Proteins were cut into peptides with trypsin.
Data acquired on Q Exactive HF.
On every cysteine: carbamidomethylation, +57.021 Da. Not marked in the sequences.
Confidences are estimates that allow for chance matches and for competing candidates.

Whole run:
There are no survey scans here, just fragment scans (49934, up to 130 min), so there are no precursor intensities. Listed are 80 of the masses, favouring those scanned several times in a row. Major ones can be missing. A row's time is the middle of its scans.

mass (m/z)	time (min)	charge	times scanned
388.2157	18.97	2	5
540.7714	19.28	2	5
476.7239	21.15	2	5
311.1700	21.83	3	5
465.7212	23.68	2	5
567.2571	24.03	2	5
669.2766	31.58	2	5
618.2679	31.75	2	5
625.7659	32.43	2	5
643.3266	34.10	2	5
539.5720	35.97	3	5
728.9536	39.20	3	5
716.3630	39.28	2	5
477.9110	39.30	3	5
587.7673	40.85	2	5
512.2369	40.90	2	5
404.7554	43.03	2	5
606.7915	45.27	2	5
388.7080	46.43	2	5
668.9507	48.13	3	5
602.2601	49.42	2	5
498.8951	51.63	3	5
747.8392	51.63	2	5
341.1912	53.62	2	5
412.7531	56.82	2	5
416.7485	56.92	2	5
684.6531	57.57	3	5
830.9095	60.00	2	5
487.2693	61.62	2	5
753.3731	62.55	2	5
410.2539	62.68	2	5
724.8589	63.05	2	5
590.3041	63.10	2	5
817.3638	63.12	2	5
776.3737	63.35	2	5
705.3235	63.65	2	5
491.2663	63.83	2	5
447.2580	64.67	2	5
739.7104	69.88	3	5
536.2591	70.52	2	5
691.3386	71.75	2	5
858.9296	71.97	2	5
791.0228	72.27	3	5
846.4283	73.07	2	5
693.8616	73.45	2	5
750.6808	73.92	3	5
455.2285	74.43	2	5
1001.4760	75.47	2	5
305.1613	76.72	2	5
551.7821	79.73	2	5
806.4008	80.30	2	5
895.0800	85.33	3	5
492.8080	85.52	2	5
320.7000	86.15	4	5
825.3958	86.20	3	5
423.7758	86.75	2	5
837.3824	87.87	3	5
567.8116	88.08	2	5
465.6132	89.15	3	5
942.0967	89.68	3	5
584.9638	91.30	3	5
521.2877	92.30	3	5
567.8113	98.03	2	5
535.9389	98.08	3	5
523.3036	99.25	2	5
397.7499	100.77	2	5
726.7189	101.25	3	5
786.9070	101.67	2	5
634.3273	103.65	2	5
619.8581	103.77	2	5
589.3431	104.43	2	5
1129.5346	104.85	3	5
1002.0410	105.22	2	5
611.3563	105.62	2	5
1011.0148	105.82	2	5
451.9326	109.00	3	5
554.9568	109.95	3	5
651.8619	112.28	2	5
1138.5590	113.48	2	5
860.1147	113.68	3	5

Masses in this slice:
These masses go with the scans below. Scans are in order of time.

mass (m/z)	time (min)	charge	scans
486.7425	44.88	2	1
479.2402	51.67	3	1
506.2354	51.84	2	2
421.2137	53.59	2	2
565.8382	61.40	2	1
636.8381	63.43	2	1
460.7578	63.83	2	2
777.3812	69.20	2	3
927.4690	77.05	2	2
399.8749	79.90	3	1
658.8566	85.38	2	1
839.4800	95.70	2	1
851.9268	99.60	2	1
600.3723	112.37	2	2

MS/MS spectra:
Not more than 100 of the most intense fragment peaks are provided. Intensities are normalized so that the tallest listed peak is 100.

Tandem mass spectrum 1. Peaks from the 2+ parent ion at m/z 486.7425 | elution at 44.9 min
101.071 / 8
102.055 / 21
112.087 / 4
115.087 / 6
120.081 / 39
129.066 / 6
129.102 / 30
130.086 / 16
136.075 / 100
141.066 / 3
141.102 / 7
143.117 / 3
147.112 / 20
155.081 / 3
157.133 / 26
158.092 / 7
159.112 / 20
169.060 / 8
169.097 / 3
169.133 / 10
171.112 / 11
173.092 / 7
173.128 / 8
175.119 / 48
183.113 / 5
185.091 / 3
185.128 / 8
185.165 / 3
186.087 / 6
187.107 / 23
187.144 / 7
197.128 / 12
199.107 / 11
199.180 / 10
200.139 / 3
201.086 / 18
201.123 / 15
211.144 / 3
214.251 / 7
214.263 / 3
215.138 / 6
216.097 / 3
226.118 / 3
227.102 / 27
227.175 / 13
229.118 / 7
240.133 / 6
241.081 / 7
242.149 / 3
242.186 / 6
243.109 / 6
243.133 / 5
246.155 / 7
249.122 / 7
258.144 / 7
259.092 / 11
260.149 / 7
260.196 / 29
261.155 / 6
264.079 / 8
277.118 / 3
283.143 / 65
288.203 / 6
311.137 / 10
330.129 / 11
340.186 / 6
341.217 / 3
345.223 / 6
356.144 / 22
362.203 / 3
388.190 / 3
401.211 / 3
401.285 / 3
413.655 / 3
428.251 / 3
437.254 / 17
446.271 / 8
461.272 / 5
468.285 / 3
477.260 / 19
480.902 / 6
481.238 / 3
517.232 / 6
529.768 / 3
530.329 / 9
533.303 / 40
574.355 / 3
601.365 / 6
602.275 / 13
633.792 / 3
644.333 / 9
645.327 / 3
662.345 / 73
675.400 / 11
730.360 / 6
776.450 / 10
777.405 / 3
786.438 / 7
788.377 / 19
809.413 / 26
Fragment ions:
y1	175.119
y2	246.155
y3	345.223
y4	446.271
y5	533.303
y6	662.345
y7	809.413
b2	311.137
y1-NH3	158.092
y6-H2O	644.333
a2	283.143
E immonium	102.055
R-NH3 immonium	112.087
F immonium	120.081
Y immonium	136.075
Peptide candidates:
1. YFESTVAR - confident, 99%

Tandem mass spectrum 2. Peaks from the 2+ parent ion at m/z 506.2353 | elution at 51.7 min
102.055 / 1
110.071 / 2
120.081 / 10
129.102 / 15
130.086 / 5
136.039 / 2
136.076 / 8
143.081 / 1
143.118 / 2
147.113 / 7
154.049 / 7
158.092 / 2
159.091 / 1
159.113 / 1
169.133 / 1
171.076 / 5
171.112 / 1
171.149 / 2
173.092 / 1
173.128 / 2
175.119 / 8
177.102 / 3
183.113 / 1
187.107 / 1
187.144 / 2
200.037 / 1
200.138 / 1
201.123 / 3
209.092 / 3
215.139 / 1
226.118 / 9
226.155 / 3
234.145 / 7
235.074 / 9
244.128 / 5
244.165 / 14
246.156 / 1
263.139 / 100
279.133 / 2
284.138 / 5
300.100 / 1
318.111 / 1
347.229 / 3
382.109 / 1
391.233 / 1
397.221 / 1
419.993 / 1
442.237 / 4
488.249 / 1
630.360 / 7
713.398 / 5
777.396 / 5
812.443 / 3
Fragment ions:
y1	147.113
y2	234.145
y3	347.229
y5	630.360
y6	777.396
b2	235.074
b3	382.109
y1-H2O	129.102
y1-NH3	130.086
y6-CH4SO	713.398
b2-CH4SO	171.076
b3-CH4SO	318.111
W immonium	159.091
Peptide candidates:
1. SM[+15.9949]M[+15.9949]PWISK - confident, 99%

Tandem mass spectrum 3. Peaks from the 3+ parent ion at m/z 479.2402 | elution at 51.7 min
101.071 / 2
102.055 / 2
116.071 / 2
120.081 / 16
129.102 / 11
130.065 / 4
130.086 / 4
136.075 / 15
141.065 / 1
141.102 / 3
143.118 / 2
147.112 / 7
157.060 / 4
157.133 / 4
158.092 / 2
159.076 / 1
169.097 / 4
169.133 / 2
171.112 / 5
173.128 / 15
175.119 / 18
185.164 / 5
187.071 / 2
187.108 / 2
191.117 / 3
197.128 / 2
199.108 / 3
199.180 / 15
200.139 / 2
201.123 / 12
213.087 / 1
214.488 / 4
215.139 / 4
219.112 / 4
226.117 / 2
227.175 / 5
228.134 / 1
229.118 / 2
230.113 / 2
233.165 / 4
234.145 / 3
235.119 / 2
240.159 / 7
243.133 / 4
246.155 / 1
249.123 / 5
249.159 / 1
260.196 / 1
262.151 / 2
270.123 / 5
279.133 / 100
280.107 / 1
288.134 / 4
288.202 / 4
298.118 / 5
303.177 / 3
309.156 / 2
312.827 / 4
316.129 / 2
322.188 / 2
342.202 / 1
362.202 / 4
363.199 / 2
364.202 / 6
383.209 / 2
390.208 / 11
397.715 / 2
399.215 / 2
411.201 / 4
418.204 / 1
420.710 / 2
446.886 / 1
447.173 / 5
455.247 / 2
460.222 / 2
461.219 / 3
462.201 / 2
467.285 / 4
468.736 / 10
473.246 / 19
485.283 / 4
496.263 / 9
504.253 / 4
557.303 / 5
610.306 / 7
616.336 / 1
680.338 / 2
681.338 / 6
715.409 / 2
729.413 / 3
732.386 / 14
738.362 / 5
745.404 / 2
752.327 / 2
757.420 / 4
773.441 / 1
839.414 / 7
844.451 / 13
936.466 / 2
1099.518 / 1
Fragment ions:
y1	175.119
y2	262.151
y3	399.215
y4	496.263
y5	610.306
y6	738.362
y7	839.414
y8	936.466
y8(2+)	468.736
y9(2+)	504.253
b2	316.129
y1-NH3	158.092
y8-NH3(2+)	460.222
b2-H2O	298.118
b3-H2O	411.201
b6-H2O	680.338
a1	102.055
a2	288.134
Q immonium	101.071
Peptide candidates:
1. EWLAPTQNPHSR - confident, 99%
Probably mixed in: LEVVVNER/2 at m/z 479.27, with b2 243.133, b3 342.202, y3 418.204, y6 715.409, y7 844.451

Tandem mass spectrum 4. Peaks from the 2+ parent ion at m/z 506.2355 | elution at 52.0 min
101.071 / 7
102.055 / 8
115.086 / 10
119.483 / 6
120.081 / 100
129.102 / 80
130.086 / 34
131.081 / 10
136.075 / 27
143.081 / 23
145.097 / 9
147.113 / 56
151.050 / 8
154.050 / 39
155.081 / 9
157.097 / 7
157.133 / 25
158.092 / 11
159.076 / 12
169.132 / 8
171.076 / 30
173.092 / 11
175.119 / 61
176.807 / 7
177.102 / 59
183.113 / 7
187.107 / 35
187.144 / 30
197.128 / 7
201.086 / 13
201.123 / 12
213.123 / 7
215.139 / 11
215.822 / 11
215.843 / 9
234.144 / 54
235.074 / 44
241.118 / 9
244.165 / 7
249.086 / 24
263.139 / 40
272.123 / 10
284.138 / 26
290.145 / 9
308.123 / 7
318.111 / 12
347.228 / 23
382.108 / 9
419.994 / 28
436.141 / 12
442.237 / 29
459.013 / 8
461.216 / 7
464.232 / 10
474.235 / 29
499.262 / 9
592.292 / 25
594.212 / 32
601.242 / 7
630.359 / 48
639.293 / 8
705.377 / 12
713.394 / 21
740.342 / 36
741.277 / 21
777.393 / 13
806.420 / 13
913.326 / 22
Same precursor as scan 2 and at about the same time. Shared peaks include that scan's b2, b3, y1, y2, y3, y5 and y6.
Fragment ions:
y1	147.113
y2	234.144
y3	347.228
y5	630.359
y6	777.393
b2	235.074
b3	382.108
y1-H2O	129.102
y1-NH3	130.086
y6-CH4SO	713.394
b2-CH4SO	171.076
b3-CH4SO	318.111
b5-CH4SO	601.242
prec-CH4SO(2+)	474.235
Peptide candidates:
1. SM[+15.9949]M[+15.9949]PWISK - confident, 99%

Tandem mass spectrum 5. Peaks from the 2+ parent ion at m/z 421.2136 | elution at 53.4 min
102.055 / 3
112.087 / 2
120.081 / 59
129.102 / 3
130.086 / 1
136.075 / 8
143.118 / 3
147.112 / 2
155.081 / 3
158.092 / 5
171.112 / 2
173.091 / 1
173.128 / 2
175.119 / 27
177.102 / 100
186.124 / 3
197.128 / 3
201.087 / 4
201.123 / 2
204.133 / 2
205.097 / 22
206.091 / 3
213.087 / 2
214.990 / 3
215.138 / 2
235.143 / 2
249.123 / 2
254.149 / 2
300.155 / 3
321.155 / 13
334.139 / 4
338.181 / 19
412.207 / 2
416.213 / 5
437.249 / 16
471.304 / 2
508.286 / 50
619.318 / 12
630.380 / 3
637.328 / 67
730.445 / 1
Fragment ions:
y1	175.119
y2	338.181
y3	437.249
y4	508.286
y5	637.328
b2	205.097
b3	334.139
y1-NH3	158.092
y2-NH3	321.155
a2	177.102
prec-H2O(2+)	412.207
int. AV-CO	143.118
int. AV	171.112
int. Q[+0.9840]A-CO	173.091
int. Q[+0.9840]A	201.087
int. Q[+0.9840]AV	300.155
R-NH3 immonium	112.087
F immonium	120.081
Y immonium	136.075
Peptide candidates:
1. GFQ[+0.9840]AVYR - confident, 99%

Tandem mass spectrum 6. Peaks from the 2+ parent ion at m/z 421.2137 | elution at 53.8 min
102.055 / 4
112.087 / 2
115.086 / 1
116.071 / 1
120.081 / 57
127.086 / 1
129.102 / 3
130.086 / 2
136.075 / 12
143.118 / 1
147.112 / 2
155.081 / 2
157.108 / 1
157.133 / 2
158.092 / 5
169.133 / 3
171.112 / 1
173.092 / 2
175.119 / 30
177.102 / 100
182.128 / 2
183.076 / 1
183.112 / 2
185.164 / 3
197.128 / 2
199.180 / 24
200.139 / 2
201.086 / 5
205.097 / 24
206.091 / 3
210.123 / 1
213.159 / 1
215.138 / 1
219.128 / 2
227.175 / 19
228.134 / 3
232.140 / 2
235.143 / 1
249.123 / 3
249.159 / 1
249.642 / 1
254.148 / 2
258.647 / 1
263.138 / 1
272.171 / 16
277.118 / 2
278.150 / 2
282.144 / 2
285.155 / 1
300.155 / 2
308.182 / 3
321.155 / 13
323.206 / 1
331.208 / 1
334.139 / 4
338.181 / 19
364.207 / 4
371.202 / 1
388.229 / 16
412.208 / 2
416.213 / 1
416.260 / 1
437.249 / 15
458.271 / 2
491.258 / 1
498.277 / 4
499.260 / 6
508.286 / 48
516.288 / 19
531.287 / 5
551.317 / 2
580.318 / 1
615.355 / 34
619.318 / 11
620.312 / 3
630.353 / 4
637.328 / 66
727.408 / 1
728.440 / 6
The same precursor as scan 5 and at about the same time. The peaks in common include scan 5's b2, b3, y1, y2, y3, y4 and y5.
Fragment ions:
y1	175.119
y2	338.181
y3	437.249
y4	508.286
y5	637.328
b2	205.097
b3	334.139
y1-H2O	157.108
y1-NH3	158.092
y2-NH3	321.155
y4-NH3	491.258
a2	177.102
prec-H2O(2+)	412.208
int. AV-CO	143.118
int. AV	171.112
int. Q[+0.9840]A-CO	173.092
int. Q[+0.9840]A	201.086
int. VY-CO	235.143
int. FQ[+0.9840]-CO	249.123
int. VY	263.138
int. FQ[+0.9840]	277.118
int. Q[+0.9840]AV	300.155
R-NH3 immonium	112.087
F immonium	120.081
Y immonium	136.075
Peptide candidates:
1. GFQ[+0.9840]AVYR - confident, 99%

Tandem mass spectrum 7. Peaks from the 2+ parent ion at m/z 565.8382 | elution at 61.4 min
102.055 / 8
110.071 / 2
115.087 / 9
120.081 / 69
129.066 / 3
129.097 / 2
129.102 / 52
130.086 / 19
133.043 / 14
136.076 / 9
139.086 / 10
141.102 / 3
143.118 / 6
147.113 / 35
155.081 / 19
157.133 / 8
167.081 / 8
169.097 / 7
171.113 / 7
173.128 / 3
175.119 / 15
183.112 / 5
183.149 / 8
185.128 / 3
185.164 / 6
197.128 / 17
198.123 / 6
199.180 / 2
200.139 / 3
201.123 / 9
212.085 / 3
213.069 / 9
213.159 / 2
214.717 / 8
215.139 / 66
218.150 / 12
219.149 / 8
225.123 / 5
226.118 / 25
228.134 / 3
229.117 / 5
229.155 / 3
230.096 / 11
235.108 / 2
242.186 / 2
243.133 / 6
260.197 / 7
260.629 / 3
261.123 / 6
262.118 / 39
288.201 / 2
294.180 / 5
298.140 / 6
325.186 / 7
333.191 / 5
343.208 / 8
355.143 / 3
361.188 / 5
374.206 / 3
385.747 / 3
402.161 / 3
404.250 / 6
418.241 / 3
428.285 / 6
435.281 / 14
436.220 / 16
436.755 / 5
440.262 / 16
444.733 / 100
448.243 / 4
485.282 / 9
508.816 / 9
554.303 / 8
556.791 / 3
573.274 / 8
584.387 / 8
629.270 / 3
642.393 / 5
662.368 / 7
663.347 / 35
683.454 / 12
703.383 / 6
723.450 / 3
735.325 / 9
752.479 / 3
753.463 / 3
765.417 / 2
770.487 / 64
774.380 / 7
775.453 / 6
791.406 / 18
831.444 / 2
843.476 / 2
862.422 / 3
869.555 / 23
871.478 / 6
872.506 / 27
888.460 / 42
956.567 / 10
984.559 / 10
Fragment ions:
y1	147.113
y2	260.197
y4	428.285
y5	584.387
y6	683.454
y7	770.487
y7(2+)	385.747
y8	869.555
y8(2+)	435.281
y9(2+)	508.816
b3	262.118
b4	361.188
b7	703.383
b9	871.478
b10	984.559
y1-H2O	129.102
y1-NH3	130.086
y2-H2O	242.186
y7-H2O	752.479
y7-NH3	753.463
a4	333.191
a10	956.567
int. SVR	343.208
int. SVRP	440.262
F immonium	120.081
Peptide candidates:
1. GGFVSVRPAIK - confident, 99%

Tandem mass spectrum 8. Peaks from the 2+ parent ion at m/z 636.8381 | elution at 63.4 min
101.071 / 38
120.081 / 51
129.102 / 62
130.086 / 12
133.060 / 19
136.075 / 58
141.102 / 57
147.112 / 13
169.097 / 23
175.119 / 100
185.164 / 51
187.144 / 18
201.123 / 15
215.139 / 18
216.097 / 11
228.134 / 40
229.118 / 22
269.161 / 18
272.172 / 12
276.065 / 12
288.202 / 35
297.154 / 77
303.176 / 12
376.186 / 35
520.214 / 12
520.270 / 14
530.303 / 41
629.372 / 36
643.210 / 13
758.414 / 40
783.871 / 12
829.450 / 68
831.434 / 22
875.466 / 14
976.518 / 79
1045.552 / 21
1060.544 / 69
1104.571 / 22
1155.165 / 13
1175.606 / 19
Fragment ions:
y1	175.119
y2	303.176
y4	530.303
y5	629.372
y6	758.414
y7	829.450
y8	976.518
y9	1104.571
y10	1175.606
b2	169.097
b3	297.154
a2	141.102
a3	269.161
int. EV-CO	201.123
int. VQ	228.134
int. EV	229.118
Q immonium	101.071
F immonium	120.081
Peptide candidates:
1. PAQFAEVVQQR - confident, 99%

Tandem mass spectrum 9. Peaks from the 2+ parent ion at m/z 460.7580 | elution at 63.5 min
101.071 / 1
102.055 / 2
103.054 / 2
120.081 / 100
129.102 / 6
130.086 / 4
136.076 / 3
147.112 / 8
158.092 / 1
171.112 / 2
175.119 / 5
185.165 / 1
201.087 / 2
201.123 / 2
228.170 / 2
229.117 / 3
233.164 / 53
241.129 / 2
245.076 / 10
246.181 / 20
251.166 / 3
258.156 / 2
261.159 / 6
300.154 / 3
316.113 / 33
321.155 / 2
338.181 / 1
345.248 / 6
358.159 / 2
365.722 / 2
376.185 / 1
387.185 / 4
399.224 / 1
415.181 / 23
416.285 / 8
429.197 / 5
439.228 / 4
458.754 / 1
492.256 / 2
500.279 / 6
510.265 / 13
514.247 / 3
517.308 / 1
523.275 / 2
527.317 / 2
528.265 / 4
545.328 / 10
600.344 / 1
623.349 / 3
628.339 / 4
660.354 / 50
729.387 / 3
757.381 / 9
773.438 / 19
Fragment ions:
y1	147.112
y2	246.181
y3	345.248
y4	416.285
y5	545.328
y6	660.354
y7	773.438
b2	261.159
b3	376.185
y1-H2O	129.102
y1-NH3	130.086
y2-H2O	228.170
y5-H2O	527.317
a2	233.164
int. AV	171.112
int. EA	201.087
int. LD-CO	201.123
int. LD	229.117
int. DE	245.076
int. EAV	300.154
int. DEA	316.113
int. LDE	358.159
int. EAVV	399.224
int. DEAV	415.181
int. LDEA	429.197
E immonium	102.055
F immonium	120.081
Peptide candidates:
1. FLDEAVVK - confident, 99%
Probably mixed in: TRLEQEIATYR/3 at m/z 460.58, with y1 175.119, b2 258.156, y2 338.181, y3 439.228, b4 500.279, y4 510.265, y5 623.349, b5 628.339, b6 757.381

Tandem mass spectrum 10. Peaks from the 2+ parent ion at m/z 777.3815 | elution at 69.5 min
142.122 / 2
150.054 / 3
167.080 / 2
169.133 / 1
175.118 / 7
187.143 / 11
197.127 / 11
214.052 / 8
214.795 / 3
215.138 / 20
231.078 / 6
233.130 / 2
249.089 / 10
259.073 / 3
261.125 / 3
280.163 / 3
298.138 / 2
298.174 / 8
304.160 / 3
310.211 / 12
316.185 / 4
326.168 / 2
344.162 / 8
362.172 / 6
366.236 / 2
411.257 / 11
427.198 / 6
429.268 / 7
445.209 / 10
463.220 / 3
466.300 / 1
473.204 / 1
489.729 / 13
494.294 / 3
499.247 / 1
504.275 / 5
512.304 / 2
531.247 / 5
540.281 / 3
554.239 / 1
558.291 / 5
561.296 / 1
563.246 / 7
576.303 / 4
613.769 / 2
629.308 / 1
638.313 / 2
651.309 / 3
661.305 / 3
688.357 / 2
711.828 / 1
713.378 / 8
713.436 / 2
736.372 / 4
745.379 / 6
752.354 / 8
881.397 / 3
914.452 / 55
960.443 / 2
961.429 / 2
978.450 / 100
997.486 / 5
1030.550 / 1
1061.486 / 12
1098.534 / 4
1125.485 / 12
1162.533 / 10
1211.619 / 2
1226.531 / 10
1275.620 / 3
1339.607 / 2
Fragment ions:
y1	175.118
y2	304.160
y4	504.275
y5	651.309
y6	752.354
y7	881.397
y8	978.450
y8(2+)	489.729
y9	1125.485
y9(2+)	563.246
y10	1226.531
y10(2+)	613.769
y11	1339.607
b2	215.138
b4	429.268
b5	576.303
y6-CH4SO	688.357
y8-CH4SO	914.452
y8-H2O	960.443
y8-NH3	961.429
y9-CH4SO	1061.486
y9-CH4SO(2+)	531.247
y9-H2O(2+)	554.239
y10-CH4SO	1162.533
y11-CH4SO	1275.620
y11-H2O(2+)	661.305
y12-H2O(2+)	711.828
b2-H2O	197.127
b3-H2O	310.211
b4-H2O	411.257
b5-CH4SO	512.304
b5-H2O	558.291
a2	187.143
prec-CH4SO(2+)	745.379
int. TM[+15.9949]-H2O	231.078
int. TM[+15.9949]	249.089
int. TLT-H2O	298.174
int. TLT	316.185
int. LTM[+15.9949]-H2O	344.162
int. LTM[+15.9949]	362.172
int. TLTM[+15.9949]	463.220
Peptide candidates:
1. LTLTM[+15.9949]PETM[+15.9949]SIER - confident, 99%

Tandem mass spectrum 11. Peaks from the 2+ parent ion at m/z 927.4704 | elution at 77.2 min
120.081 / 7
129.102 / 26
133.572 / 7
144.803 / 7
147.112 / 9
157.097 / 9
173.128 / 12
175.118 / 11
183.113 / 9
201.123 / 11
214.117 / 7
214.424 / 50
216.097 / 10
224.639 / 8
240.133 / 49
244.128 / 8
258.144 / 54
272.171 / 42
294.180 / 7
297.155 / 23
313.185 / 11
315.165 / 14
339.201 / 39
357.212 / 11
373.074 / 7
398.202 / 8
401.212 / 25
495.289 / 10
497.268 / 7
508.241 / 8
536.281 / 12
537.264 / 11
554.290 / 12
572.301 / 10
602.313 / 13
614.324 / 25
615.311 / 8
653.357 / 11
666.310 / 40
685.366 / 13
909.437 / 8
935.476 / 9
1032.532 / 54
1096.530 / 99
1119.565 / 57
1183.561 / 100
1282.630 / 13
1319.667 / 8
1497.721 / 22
Fragment ions:
y1	147.112
y4	508.241
y6	666.310
y10	1096.530
y11	1183.561
y12	1282.630
y14	1497.721
b2	157.097
b3	258.144
b4	357.212
b6	572.301
y6-CH4SO	602.313
y9-CH4SO	935.476
y10-CH4SO	1032.532
y11-CH4SO	1119.565
b3-H2O	240.133
b4-H2O	339.201
b6-H2O	554.290
b7-H2O	653.357
a2	129.102
int. VT-CO	173.128
int. VT-H2O	183.113
int. VT	201.123
int. VN	214.117
int. NT	216.097
int. TVN-H2O	297.155
int. TVN	315.165
Peptide candidates:
1. GVTVNTVSPGYIGTDM[+15.9949]VK - confident, 99%

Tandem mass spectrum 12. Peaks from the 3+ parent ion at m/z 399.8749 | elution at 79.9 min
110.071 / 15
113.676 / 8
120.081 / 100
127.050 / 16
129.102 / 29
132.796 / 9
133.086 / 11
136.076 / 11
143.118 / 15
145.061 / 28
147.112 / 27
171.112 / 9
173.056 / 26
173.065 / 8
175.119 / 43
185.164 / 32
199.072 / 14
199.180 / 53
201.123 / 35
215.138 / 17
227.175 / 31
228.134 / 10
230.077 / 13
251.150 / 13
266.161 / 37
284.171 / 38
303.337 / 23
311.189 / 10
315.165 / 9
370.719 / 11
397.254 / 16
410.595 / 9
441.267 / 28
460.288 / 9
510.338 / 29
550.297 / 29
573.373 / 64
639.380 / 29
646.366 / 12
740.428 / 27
Fragment ions:
y1	147.112
y2	284.171
y3	397.254
y4	510.338
y5	639.380
y6	740.428
y6(2+)	370.719
b2	173.056
b3	230.077
y1-H2O	129.102
y2-H2O	266.161
y5-H2O(2+)	311.189
a2	145.061
H immonium	110.071
Peptide candidates:
1. DGGDLTELLHK - confident, 99%

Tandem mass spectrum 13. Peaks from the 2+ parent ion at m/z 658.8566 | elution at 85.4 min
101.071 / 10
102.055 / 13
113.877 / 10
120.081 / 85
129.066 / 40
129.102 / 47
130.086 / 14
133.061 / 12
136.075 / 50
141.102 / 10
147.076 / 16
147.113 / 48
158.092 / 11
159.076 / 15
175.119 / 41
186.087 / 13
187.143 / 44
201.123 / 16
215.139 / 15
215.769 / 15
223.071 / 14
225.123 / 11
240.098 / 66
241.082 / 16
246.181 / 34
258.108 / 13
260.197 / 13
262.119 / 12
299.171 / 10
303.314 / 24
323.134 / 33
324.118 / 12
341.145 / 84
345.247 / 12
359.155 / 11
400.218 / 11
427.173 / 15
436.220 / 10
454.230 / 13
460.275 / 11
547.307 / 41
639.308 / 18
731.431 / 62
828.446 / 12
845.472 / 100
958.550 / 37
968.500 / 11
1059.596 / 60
Fragment ions:
y1	147.113
y2	246.181
y3	345.247
y4	460.275
y5	547.307
y7	731.431
y8	845.472
y9	958.550
y10	1059.596
b2	258.108
b3	359.155
y1-H2O	129.102
y1-NH3	130.086
y8-NH3	828.446
b2-H2O	240.098
b2-NH3	241.082
b3-H2O	341.145
b4-H2O	454.230
b6-H2O	639.308
a1	102.055
int. NA-CO	158.092
int. NA	186.087
int. TL-CO	187.143
int. LS	201.123
int. TL	215.139
int. LNA	299.171
int. TLNA	400.218
Q immonium	101.071
Peptide candidates:
1. EQTLNALSDVVK - confident, 99%

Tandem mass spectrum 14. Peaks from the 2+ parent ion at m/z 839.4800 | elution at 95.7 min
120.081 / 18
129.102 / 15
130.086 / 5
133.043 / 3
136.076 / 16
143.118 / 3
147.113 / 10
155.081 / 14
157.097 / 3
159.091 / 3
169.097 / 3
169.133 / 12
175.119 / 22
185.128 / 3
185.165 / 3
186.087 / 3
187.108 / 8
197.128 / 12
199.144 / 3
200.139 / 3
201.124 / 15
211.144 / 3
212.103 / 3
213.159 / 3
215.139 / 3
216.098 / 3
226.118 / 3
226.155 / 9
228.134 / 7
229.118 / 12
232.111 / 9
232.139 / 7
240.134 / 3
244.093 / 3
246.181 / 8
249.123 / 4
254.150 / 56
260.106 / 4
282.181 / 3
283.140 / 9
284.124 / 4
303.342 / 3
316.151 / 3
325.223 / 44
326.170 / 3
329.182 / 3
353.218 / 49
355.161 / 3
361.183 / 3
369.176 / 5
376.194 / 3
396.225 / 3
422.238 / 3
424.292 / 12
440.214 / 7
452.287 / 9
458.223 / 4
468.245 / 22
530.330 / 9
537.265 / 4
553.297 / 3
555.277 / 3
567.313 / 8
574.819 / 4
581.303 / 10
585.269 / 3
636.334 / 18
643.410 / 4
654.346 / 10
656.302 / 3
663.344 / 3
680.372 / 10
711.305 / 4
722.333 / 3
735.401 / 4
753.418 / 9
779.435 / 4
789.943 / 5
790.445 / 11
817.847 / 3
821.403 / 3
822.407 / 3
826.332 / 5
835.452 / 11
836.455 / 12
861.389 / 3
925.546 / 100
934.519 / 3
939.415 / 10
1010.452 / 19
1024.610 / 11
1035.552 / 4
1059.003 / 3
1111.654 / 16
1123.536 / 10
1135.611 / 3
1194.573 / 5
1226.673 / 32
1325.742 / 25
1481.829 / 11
Fragment ions:
y1	147.113
y2	246.181
y5	530.330
y6	643.410
y9	925.546
y10	1024.610
y11	1111.654
y12	1226.673
y13	1325.742
y15	1481.829
y16(2+)	789.943
b2	197.128
b3	254.150
b4	353.218
b5	452.287
b6	567.313
b7	654.346
b8	753.418
b11	1035.552
y1-H2O	129.102
y1-NH3	130.086
b7-H2O	636.334
b8-H2O	735.401
a2	169.133
a3	226.155
a4	325.223
a5	424.292
int. PG	155.081
int. GV	157.097
int. PA	169.097
int. AN	186.087
int. SV	187.108
int. VV	199.144
int. NL-CO	200.139
int. NL	228.134
int. PAN	283.140
int. PANL	396.225
int. PGVVD	468.245
int. PGVVDS	555.277
int. PANLGQ	581.303
Peptide candidates:
1. VPGVVDSVPANLGQVVK - confident, 99%

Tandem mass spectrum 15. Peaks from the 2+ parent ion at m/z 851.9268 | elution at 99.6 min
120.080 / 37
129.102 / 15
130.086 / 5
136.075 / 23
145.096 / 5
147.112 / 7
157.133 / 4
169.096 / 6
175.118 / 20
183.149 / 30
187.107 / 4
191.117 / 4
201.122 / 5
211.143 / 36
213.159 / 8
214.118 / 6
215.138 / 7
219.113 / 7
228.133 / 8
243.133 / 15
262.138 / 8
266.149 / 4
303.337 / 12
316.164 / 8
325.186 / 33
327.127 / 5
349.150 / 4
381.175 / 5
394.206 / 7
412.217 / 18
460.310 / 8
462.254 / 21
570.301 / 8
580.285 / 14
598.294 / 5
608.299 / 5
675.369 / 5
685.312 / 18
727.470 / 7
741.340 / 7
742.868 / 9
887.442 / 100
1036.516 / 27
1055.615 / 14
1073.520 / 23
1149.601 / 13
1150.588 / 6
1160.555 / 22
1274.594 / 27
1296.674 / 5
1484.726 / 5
Fragment ions:
y1	147.112
y2	262.138
y4	462.254
y6	675.369
y8	887.442
y9	1073.520
y10	1160.555
y11	1274.594
y13	1484.726
y13(2+)	742.868
b2	219.113
b3	316.164
y1-H2O	129.102
y1-NH3	130.086
a2	191.117
int. AP	169.096
int. PL-CO	183.149
int. VS	187.107
int. SL	201.122
int. PL	211.143
int. NV	214.118
int. LN	228.133
int. PLN	325.186
int. PDN	327.127
int. PLNS	412.217
int. PLNSW	598.294
F immonium	120.080
Peptide candidates:
1. FAPLNSWPDNVSLDK - confident, 99%

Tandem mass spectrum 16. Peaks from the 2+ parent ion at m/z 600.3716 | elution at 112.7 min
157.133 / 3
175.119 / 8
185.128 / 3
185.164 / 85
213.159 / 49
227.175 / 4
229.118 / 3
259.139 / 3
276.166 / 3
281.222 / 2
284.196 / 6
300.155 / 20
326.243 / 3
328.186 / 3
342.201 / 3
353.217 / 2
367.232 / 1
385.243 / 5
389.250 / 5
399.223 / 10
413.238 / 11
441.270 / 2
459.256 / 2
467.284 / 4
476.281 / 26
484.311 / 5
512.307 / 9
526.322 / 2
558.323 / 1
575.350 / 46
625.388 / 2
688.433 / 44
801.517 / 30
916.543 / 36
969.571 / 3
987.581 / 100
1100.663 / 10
Fragment ions:
y1	175.119
y5	575.350
y6	688.433
y7	801.517
y8	916.543
y9	987.581
y10	1100.663
b2	213.159
b3	284.196
b4	399.223
b5	512.307
b6	625.388
y5-NH3	558.323
y9-H2O	969.571
a2	185.164
a5	484.311
int. LA-CO	157.133
int. LA	185.128
int. LL	227.175
int. DL	229.118
int. LAD	300.155
int. DLL	342.201
int. LADL	413.238
Peptide candidates:
1. VLADLLISLSR - confident, 99%

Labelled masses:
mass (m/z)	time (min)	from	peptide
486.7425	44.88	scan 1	YFESTVAR
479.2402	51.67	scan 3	EWLAPTQNPHSR
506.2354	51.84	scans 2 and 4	SM[+15.9949]M[+15.9949]PWISK
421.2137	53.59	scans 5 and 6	GFQ[+0.9840]AVYR
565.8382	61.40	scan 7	GGFVSVRPAIK
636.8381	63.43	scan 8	PAQFAEVVQQR
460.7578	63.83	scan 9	FLDEAVVK
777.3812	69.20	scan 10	LTLTM[+15.9949]PETM[+15.9949]SIER
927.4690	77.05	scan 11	GVTVNTVSPGYIGTDM[+15.9949]VK
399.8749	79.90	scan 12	DGGDLTELLHK
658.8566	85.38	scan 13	EQTLNALSDVVK
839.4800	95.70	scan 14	VPGVVDSVPANLGQVVK
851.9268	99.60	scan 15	FAPLNSWPDNVSLDK
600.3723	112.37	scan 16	VLADLLISLSR